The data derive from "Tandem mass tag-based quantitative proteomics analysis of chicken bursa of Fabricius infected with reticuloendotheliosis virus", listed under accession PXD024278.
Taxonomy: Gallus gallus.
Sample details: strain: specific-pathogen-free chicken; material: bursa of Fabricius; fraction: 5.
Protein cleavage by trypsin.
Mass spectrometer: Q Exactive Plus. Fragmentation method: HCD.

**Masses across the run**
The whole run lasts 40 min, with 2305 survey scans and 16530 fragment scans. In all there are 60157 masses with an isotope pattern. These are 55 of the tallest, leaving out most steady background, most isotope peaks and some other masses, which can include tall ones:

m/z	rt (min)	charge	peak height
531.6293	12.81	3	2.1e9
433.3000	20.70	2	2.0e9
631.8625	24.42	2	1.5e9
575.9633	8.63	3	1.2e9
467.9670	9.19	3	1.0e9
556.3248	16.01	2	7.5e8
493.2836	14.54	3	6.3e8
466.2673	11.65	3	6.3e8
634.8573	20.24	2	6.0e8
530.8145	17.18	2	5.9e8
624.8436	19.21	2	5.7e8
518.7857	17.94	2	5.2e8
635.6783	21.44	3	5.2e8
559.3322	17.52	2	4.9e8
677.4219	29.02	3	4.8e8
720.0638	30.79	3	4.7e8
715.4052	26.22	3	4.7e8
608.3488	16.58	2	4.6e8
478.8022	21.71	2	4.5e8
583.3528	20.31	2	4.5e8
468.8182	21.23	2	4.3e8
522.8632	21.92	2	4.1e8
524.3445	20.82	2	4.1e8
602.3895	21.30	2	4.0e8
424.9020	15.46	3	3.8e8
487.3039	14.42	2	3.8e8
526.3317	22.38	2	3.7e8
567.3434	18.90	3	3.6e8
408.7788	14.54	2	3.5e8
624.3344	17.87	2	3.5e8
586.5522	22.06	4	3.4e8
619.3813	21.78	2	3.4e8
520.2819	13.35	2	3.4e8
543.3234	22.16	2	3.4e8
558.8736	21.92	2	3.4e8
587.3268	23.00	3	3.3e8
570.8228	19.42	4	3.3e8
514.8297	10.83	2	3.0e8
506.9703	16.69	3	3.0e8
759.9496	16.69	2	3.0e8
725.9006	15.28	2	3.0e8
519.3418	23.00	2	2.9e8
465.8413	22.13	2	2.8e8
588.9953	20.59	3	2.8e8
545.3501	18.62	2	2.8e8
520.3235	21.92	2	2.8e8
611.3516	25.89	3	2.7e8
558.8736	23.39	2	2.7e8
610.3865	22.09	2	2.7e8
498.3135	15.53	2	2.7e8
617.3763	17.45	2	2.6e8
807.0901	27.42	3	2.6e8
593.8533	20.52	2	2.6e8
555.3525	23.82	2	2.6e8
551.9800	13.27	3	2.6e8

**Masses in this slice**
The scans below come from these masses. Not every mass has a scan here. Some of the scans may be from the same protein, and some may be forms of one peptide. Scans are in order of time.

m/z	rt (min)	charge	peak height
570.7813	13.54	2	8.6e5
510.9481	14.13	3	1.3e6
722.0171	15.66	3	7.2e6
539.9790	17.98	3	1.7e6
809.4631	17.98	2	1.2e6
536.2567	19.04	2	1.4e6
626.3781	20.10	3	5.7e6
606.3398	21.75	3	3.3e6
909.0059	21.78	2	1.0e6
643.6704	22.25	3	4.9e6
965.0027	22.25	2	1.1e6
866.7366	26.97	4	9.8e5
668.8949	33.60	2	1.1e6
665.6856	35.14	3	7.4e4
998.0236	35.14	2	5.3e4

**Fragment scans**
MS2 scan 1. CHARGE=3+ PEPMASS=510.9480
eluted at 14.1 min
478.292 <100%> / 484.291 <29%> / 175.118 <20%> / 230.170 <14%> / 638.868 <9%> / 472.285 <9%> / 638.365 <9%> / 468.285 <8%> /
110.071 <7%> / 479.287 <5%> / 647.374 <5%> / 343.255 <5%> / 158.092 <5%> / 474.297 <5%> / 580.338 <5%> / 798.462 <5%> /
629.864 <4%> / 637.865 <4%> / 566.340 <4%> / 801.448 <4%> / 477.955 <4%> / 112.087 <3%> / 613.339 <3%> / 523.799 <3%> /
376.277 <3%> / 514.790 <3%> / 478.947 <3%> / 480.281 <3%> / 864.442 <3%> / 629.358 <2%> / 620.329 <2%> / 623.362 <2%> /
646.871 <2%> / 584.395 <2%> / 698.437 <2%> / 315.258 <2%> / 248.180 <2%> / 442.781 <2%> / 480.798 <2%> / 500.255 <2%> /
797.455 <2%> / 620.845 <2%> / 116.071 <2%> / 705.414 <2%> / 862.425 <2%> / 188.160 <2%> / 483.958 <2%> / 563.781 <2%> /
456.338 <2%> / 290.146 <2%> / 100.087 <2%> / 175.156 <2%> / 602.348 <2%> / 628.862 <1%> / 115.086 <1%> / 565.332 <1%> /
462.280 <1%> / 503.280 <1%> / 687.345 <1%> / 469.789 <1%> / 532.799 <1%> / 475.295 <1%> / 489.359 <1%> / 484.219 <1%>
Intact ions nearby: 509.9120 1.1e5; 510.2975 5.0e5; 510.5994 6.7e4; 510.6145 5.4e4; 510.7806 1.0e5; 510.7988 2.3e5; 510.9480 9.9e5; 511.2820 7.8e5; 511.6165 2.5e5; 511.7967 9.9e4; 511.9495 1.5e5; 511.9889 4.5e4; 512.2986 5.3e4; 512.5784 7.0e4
Fragment assignments: none
Likeliest peptide: unassigned

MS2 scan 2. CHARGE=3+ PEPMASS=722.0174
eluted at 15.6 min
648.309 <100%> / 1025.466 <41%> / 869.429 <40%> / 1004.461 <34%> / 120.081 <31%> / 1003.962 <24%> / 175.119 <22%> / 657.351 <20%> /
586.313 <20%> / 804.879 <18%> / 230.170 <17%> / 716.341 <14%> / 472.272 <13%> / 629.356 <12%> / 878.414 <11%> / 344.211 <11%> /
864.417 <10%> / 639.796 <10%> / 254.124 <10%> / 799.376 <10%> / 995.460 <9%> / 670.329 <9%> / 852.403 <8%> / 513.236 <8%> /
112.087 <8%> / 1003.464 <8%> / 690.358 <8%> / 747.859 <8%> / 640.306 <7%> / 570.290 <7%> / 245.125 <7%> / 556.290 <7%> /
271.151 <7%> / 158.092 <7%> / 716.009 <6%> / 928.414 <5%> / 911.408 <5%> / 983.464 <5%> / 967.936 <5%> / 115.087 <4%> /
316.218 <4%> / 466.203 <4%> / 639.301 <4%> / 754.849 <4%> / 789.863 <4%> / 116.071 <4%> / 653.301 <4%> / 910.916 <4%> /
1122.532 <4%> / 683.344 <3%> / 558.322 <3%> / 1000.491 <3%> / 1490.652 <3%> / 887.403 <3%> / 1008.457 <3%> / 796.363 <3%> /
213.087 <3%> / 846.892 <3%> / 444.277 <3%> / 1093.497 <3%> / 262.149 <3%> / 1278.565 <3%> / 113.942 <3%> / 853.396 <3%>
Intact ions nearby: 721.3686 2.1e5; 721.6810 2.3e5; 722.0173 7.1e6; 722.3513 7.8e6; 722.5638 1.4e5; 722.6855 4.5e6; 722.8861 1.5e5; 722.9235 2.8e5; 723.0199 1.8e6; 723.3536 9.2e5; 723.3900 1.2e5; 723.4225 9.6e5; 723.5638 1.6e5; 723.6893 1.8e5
Fragment assignments: {"112.087": "R-NH3 immonium", "120.081": "F immonium", "158.092": "y1-NH3", "175.119": "y1", "213.087": "internal PD", "230.170": "whole tag", "245.125": "y2-NH3", "262.149": "y2", "271.151": "internal NR", "316.218": "a1", "344.211": "b1", "444.277": "a2", "472.272": "b2", "513.236": "y8++", "556.290": "y4", "558.322": "a3", "570.290": "b8++", "586.313": "b3", "629.356": "a4", "639.301": "y10-H2O++", "639.796": "y10-NH3++", "648.309": "y10++", "653.301": "y5-NH3", "657.351": "b4", "670.329": "y5", "683.344": "b10++", "716.009": "precursor-H2O+++", "716.341": "precursor-NH3+++", "747.859": "b11++", "789.863": "y13++", "796.363": "b12-NH3++", "799.376": "y6", "804.879": "b12++", "846.892": "y14++", "852.403": "b6-NH3", "869.429": "b6", "878.414": "b13++", "910.916": "y15++", "928.414": "y7", "983.464": "b7", "995.460": "b15++", "1025.466": "y8", "1490.652": "y12-NH3"}
Likeliest peptide: (tmt)-NQNAPDNRPEENFFSR, probability 99%
Source protein: Regulator of nonsense transcripts 2 (UPF2, A0A8V0XJ43)

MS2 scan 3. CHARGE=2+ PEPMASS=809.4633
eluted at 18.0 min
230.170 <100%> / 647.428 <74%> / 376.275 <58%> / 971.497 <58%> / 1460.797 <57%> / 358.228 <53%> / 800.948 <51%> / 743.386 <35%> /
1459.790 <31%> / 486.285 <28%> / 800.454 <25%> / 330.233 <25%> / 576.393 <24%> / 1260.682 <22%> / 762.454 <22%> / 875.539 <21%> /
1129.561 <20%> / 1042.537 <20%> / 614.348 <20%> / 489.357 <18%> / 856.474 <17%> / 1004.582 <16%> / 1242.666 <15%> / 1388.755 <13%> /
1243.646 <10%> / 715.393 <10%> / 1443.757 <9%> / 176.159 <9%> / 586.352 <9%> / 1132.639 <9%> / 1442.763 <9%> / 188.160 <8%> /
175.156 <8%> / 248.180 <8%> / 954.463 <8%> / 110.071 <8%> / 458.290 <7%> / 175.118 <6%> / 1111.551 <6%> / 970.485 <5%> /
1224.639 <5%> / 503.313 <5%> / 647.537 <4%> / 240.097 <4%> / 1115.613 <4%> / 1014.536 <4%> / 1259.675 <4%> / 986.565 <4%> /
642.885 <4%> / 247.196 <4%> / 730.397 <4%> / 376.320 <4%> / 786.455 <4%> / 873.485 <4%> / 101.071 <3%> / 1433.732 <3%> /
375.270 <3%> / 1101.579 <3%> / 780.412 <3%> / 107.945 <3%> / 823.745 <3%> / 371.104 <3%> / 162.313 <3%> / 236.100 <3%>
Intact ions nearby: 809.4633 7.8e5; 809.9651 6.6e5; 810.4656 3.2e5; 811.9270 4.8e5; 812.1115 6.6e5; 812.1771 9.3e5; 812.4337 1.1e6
Fragment assignments: {"101.071": "Q immonium", "230.170": "whole tag", "330.233": "a1", "358.228": "b1", "376.275": "y1", "458.290": "a2", "486.285": "b2", "489.357": "y2", "576.393": "y3", "586.352": "a3", "614.348": "b3", "647.428": "y4", "715.393": "a4", "743.386": "b4", "762.454": "y5", "800.454": "precursor-H2O++", "800.948": "precursor-NH3++", "856.474": "b5", "875.539": "y6", "954.463": "b6-NH3", "971.497": "b6", "986.565": "y7-H2O", "1004.582": "y7", "1014.536": "a7", "1042.537": "b7", "1111.551": "b8-H2O", "1115.613": "y8-NH3", "1129.561": "b8", "1132.639": "y8", "1224.639": "b9-H2O"}
Likeliest peptide: (tmt)-QQQELDASLK(tmt), probability 99%
Source protein: non-specific serine/threonine protein kinase (SLK, E1BQV7)

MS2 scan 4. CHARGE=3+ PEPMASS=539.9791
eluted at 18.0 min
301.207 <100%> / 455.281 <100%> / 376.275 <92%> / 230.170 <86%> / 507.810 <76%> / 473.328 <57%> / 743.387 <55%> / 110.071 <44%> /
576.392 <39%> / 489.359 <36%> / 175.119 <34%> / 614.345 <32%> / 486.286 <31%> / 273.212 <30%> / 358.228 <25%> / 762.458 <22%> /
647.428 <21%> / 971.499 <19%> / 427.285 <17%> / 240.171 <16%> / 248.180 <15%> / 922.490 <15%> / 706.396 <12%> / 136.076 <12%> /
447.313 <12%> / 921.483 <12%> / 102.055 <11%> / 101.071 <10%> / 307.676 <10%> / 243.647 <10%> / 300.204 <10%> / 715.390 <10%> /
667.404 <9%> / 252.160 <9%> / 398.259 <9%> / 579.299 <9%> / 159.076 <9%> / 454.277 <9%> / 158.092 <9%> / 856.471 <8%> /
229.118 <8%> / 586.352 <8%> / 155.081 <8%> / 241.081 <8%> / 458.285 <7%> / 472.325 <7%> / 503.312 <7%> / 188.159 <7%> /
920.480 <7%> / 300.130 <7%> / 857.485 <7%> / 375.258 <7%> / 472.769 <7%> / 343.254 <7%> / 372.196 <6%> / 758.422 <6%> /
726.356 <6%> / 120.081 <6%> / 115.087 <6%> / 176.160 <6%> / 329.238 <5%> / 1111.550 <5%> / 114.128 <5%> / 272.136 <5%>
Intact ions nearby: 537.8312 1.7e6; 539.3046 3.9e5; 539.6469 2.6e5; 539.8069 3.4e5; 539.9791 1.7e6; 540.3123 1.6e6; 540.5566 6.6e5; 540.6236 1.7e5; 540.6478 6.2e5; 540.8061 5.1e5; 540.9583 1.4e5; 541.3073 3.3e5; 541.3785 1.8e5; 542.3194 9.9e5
The same neutral mass as scan 3, at another charge and at about the same time. Recurring here: scan 3's b4, b5, b6, y1, y2, y3, y4 and y5.
Fragment assignments: {"101.071": "Q immonium", "102.055": "E immonium", "230.170": "whole tag", "358.228": "b1", "376.275": "y1", "486.286": "b2", "489.359": "y2", "576.392": "y3", "586.352": "a3", "614.345": "b3", "647.428": "y4", "715.390": "a4", "726.356": "b4-NH3", "743.387": "b4", "762.458": "y5", "856.471": "b5", "971.499": "b6", "1111.550": "b8-H2O"}
Likeliest peptide: (tmt)-QQQELDASLK(tmt), probability 99%
Source protein: non-specific serine/threonine protein kinase (SLK, E1BQV7)

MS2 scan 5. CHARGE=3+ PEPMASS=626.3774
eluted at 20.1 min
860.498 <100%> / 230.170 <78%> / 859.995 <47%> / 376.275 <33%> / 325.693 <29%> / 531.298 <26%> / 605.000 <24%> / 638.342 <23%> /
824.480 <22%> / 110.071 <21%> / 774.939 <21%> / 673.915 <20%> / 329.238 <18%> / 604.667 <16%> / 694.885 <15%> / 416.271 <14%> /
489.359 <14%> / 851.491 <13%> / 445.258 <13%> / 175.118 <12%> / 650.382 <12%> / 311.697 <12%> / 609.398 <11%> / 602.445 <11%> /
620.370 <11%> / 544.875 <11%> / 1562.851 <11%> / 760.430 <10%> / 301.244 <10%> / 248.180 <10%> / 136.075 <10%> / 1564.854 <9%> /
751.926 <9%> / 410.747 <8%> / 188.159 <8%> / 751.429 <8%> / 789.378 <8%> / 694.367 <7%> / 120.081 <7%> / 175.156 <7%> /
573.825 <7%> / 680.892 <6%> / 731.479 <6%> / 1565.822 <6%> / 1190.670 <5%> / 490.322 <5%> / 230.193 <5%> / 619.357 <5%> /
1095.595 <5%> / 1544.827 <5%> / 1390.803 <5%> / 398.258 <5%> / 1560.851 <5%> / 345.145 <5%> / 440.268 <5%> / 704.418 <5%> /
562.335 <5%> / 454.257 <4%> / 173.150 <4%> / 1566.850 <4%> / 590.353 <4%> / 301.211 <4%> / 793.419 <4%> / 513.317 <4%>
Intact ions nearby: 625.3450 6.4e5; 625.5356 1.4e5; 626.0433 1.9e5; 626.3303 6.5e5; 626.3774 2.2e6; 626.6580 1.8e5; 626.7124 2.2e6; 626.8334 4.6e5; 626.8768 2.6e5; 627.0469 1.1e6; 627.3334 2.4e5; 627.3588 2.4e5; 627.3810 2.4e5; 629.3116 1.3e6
Fragment assignments: {"230.170": "whole tag", "301.244": "a1", "329.238": "b1", "376.275": "y1", "398.258": "b2-H2O", "416.271": "b2", "489.359": "y2", "531.298": "b3", "544.875": "y5++", "573.825": "b6++", "602.445": "y3", "609.398": "y6++", "620.370": "precursor-H2O+++", "638.342": "b7++", "673.915": "y7++", "694.885": "b8++", "731.479": "y4", "751.429": "b9++", "751.926": "b9++ M+1", "774.939": "y9++", "789.378": "b5"}
Likeliest peptide: (tmt)-VSDEEK(tmt)ELIK(tmt), probability 99%
Source protein: non-specific serine/threonine protein kinase (SLK, E1BQV7)

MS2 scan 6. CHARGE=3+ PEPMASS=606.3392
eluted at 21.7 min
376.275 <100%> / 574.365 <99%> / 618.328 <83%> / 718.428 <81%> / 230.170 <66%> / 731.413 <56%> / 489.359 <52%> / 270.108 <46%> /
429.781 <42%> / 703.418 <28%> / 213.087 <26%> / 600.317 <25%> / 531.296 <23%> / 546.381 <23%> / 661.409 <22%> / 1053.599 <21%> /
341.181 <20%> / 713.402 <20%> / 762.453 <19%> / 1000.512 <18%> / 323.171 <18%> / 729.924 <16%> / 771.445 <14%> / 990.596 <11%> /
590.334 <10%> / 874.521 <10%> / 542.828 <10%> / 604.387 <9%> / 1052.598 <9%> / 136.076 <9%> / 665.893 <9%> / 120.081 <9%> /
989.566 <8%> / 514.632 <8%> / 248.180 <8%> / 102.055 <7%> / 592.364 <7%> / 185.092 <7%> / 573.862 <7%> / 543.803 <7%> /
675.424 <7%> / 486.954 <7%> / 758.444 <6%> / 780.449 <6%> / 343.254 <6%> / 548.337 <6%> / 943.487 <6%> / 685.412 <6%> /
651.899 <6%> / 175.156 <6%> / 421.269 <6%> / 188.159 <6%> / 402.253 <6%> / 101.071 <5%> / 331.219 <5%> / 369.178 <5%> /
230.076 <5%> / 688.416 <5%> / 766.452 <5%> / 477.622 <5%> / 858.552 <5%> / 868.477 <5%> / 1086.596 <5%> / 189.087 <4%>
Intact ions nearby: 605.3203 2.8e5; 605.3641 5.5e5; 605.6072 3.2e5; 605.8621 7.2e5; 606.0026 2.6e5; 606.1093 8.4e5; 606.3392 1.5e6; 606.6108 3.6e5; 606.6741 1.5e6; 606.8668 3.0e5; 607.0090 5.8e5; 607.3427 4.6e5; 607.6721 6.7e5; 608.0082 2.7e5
Fragment assignments: {"102.055": "E immonium", "185.092": "internal PD-CO", "213.087": "internal PD", "230.076": "internal GGD", "230.170": "whole tag", "270.108": "internal PDG", "331.219": "b1", "369.178": "internal PDGV", "376.275": "y1", "402.253": "b2", "489.359": "y2", "531.296": "b3", "543.803": "y9++", "590.334": "a4", "600.317": "b4-H2O", "604.387": "y3", "618.328": "b4", "661.409": "y4", "703.418": "a5", "713.402": "b5-H2O", "718.428": "y5", "731.413": "b5", "874.521": "y7", "943.487": "b7", "1000.512": "b8", "1086.596": "y9"}
Likeliest peptide: (tmt)-TAESIPDGVGGDIK(tmt), probability 99%
Source protein: non-specific serine/threonine protein kinase (SLK, E1BQV7)

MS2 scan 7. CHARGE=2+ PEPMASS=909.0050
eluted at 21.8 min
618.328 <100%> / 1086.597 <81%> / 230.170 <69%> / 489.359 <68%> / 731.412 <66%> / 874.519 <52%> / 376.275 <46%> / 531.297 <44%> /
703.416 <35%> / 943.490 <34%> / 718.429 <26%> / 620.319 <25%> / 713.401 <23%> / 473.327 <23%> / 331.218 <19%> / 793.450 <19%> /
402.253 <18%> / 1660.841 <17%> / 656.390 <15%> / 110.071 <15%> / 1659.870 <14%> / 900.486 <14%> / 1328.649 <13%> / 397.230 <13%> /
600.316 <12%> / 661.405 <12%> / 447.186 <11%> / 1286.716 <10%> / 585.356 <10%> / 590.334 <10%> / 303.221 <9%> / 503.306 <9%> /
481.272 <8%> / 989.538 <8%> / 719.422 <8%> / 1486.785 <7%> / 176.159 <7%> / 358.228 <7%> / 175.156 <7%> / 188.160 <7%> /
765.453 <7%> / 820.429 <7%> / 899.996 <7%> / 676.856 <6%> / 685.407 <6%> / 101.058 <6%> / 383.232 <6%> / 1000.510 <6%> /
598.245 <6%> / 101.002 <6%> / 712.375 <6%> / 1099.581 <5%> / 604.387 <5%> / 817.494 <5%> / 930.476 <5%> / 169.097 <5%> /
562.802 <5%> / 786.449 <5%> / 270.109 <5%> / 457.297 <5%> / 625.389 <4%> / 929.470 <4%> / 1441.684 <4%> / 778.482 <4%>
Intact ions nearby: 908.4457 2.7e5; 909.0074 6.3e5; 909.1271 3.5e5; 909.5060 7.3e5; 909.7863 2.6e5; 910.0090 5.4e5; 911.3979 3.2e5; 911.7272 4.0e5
Same neutral mass as scan 6, in a different charge state and at about the same time. Shared peaks include scan 6's b8, y1, y2, y3, y4, y5, y7 and y9.
Fragment assignments: {"230.170": "whole tag", "270.109": "internal PDG", "303.221": "a1", "331.218": "b1", "376.275": "y1", "402.253": "b2", "489.359": "y2", "503.306": "a3", "531.297": "b3", "590.334": "a4", "600.316": "b4-H2O", "604.387": "y3", "618.328": "b4", "661.405": "y4", "703.416": "a5", "713.401": "b5-H2O", "718.429": "y5", "731.412": "b5", "817.494": "y6", "874.519": "y7", "899.996": "precursor-H2O++", "900.486": "precursor-NH3++", "943.490": "b7", "989.538": "y8", "1000.510": "b8", "1086.597": "y9", "1099.581": "b9", "1286.716": "y11", "1328.649": "b12", "1486.785": "y13"}
Likeliest peptide: (tmt)-TAESIPDGVGGDIK(tmt), probability 99%
Source protein: non-specific serine/threonine protein kinase (SLK, E1BQV7)

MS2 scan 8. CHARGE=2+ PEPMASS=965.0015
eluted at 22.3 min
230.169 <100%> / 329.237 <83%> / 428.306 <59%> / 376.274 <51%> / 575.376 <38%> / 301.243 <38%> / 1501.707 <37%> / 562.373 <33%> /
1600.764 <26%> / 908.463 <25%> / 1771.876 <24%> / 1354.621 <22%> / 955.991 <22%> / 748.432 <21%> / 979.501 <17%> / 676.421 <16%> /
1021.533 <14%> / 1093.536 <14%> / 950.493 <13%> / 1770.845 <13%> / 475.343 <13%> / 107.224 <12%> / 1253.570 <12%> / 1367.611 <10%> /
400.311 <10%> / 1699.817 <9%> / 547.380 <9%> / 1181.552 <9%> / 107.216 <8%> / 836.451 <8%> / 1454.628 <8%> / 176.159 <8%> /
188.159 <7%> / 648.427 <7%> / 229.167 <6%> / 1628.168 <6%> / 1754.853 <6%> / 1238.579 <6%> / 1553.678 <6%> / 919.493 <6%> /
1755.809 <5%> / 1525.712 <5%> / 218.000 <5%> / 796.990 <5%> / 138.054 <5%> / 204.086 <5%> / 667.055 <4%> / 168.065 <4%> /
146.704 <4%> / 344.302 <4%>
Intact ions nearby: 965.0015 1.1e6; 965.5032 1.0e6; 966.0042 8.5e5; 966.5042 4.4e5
Fragment assignments: {"230.169": "whole tag", "301.243": "a1", "329.237": "b1", "376.274": "y1", "400.311": "a2", "428.306": "b2", "475.343": "y2", "547.380": "a3", "562.373": "y3", "575.376": "b3", "648.427": "a4", "676.421": "b4", "748.432": "y5", "836.451": "b5", "908.463": "y6", "950.493": "b6", "955.991": "precursor-H2O++", "979.501": "y7", "1021.533": "b7", "1093.536": "y8", "1181.552": "b8", "1238.579": "b9", "1253.570": "y9", "1354.621": "y10", "1367.611": "b10", "1454.628": "b11", "1501.707": "y11", "1600.764": "y12"}
Likeliest peptide: (tmt)-VVFTC(cam)NAC(cam)GESVK(tmt), probability 99%
Source protein: Cell growth-regulating nucleolar protein (LYAR, A0A8V0Y4W0)

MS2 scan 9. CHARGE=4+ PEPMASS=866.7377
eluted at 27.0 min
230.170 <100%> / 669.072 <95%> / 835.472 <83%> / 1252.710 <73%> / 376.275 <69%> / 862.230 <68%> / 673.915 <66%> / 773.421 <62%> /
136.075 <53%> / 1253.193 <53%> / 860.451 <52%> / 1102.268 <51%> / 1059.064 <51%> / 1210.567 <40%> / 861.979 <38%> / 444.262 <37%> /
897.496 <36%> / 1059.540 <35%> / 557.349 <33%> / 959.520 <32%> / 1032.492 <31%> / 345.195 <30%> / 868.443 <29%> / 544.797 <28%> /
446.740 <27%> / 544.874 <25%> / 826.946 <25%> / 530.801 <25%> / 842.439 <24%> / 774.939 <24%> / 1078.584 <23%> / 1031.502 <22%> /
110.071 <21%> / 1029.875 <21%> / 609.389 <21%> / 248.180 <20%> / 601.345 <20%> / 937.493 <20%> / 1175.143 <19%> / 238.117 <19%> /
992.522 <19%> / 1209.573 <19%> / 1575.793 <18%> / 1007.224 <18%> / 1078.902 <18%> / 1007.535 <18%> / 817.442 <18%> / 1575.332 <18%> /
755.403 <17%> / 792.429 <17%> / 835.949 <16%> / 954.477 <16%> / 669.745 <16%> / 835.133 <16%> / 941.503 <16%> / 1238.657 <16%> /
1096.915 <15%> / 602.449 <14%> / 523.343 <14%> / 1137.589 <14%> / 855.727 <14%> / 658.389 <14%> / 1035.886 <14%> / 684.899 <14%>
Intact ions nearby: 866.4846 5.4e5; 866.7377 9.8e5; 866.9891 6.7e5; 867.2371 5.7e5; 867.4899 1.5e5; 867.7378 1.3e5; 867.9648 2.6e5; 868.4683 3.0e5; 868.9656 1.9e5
Fragment assignments: {"230.170": "whole tag", "345.195": "b1", "376.275": "y1", "444.262": "b2", "544.874": "y5++", "557.349": "b3", "602.449": "y3", "609.389": "y6++", "658.389": "b4", "669.072": "y11+++", "673.915": "y7++", "755.403": "b5-H2O", "773.421": "b5", "774.939": "y9++", "835.472": "y16+++", "842.439": "b6-H2O", "860.451": "b6", "861.979": "precursor-H2O++++", "862.230": "precursor-NH3++++", "897.496": "y18+++", "941.503": "b7-H2O", "959.520": "b7", "992.522": "b15-H2O++", "1007.224": "y21+++", "1029.875": "b22+++", "1059.064": "b16++", "1252.710": "y16++"}
Likeliest peptide: (tmt)-DVITDSVPSAEDK(tmt)VSDEEK(tmt)ELIK(tmt) isolated at M+1, probability 99%
Source protein: non-specific serine/threonine protein kinase (SLK, E1BQV7)

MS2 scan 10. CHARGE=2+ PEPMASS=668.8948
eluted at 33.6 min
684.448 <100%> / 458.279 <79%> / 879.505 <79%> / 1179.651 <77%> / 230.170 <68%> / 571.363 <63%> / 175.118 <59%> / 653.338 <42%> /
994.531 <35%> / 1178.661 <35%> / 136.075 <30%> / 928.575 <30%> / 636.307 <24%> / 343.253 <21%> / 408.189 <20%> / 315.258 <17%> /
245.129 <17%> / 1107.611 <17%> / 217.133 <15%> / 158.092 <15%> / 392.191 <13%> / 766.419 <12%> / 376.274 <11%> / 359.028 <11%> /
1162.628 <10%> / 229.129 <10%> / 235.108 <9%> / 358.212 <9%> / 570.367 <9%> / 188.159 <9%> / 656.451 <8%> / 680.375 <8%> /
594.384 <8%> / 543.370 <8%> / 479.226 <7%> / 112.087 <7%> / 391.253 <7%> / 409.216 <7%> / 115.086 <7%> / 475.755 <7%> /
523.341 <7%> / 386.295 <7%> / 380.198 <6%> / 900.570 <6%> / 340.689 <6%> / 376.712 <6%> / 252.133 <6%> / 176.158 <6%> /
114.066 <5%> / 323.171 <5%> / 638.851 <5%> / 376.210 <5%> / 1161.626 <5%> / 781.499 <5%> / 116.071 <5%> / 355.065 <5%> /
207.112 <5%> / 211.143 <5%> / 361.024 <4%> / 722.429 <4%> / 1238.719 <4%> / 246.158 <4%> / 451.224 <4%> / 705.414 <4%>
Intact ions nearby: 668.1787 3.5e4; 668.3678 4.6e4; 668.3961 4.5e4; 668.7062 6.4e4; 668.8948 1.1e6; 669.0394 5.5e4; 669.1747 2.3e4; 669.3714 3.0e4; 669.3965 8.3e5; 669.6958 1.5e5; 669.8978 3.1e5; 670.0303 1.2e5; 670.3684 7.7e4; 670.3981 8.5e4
Fragment assignments: {"112.087": "R-NH3 immonium", "136.075": "Y immonium", "158.092": "y1-NH3", "175.118": "y1", "207.112": "internal YA-CO", "211.143": "internal LP", "217.133": "internal PF-CO", "229.129": "y2-NH3", "230.170": "whole tag", "235.108": "internal YA", "245.129": "internal PF", "246.158": "y2", "315.258": "a1", "343.253": "b1", "358.212": "internal LPF", "392.191": "y3-NH3", "408.189": "internal PFY", "409.216": "y3", "458.279": "b2", "479.226": "internal PFYA", "543.370": "a3", "571.363": "b3", "636.307": "y5-NH3", "653.338": "y5", "656.451": "a4", "684.448": "b4", "766.419": "y6", "781.499": "b5", "879.505": "y7", "900.570": "a6", "928.575": "b6", "994.531": "y8"}
Likeliest peptide: (tmt)-LDLLPFYAR, probability 99%
Source protein: Regulator of nonsense transcripts 2 (UPF2, A0A8V0XJ43)

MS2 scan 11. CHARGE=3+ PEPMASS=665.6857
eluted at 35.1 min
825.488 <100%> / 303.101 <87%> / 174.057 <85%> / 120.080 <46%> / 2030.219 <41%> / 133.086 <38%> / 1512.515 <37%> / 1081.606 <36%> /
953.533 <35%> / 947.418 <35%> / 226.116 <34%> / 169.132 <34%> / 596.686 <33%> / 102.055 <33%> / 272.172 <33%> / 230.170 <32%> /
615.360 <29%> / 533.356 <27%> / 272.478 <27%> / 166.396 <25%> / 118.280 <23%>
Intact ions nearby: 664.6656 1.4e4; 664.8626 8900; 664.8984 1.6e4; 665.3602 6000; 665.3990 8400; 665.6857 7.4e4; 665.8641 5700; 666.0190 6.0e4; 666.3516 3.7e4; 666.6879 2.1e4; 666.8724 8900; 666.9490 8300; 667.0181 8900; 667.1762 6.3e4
Fragment assignments: {"102.055": "E immonium", "174.057": "b1", "226.116": "internal QP", "272.172": "y2", "303.101": "b2", "615.360": "y5", "825.488": "y7", "1081.606": "y10"}
Likeliest peptide: (ac)-MEISSAGPVGAQPLLMVPR, probability 90%
Source protein: Protein argonaute-3 (AGO3, Q5ZLG4)

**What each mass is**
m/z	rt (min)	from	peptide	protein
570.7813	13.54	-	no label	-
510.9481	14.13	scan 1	no label	-
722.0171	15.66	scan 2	(tmt)-NQNAPDNRPEENFFSR	UPF2
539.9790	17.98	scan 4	(tmt)-QQQELDASLK(tmt)	SLK
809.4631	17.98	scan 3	(tmt)-QQQELDASLK(tmt)	SLK
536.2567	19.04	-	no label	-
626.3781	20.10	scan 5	(tmt)-VSDEEK(tmt)ELIK(tmt)	SLK
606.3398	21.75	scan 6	(tmt)-TAESIPDGVGGDIK(tmt)	SLK
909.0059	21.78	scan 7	(tmt)-TAESIPDGVGGDIK(tmt)	SLK
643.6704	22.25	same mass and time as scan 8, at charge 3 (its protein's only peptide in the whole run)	(tmt)-VVFTC(cam)NAC(cam)GESVK(tmt)	LYAR (rests on one peptide)
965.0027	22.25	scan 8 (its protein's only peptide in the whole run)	(tmt)-VVFTC(cam)NAC(cam)GESVK(tmt)	LYAR (rests on one peptide)
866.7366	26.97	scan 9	(tmt)-DVITDSVPSAEDK(tmt)VSDEEK(tmt)ELIK(tmt) isolated at M+1	SLK
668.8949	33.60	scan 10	(tmt)-LDLLPFYAR	UPF2
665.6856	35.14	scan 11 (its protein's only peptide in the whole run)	(ac)-MEISSAGPVGAQPLLMVPR	AGO3 (rests on one peptide)
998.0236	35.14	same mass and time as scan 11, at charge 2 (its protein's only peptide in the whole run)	(ac)-MEISSAGPVGAQPLLMVPR	AGO3 (rests on one peptide)

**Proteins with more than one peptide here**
- Scans 2 and 10: 2 peptides of Regulator of nonsense transcripts 2 (UPF2, A0A8V0XJ43). These scans cover residues 171-186 and 640-648 of its 1296 residues.
- Scans 3, 4, 5, 6, 7 and 9: 4 peptides of non-specific serine/threonine protein kinase (SLK, E1BQV7). These scans cover residues 398-411, 546-568 and 989-998 of its 1257 residues.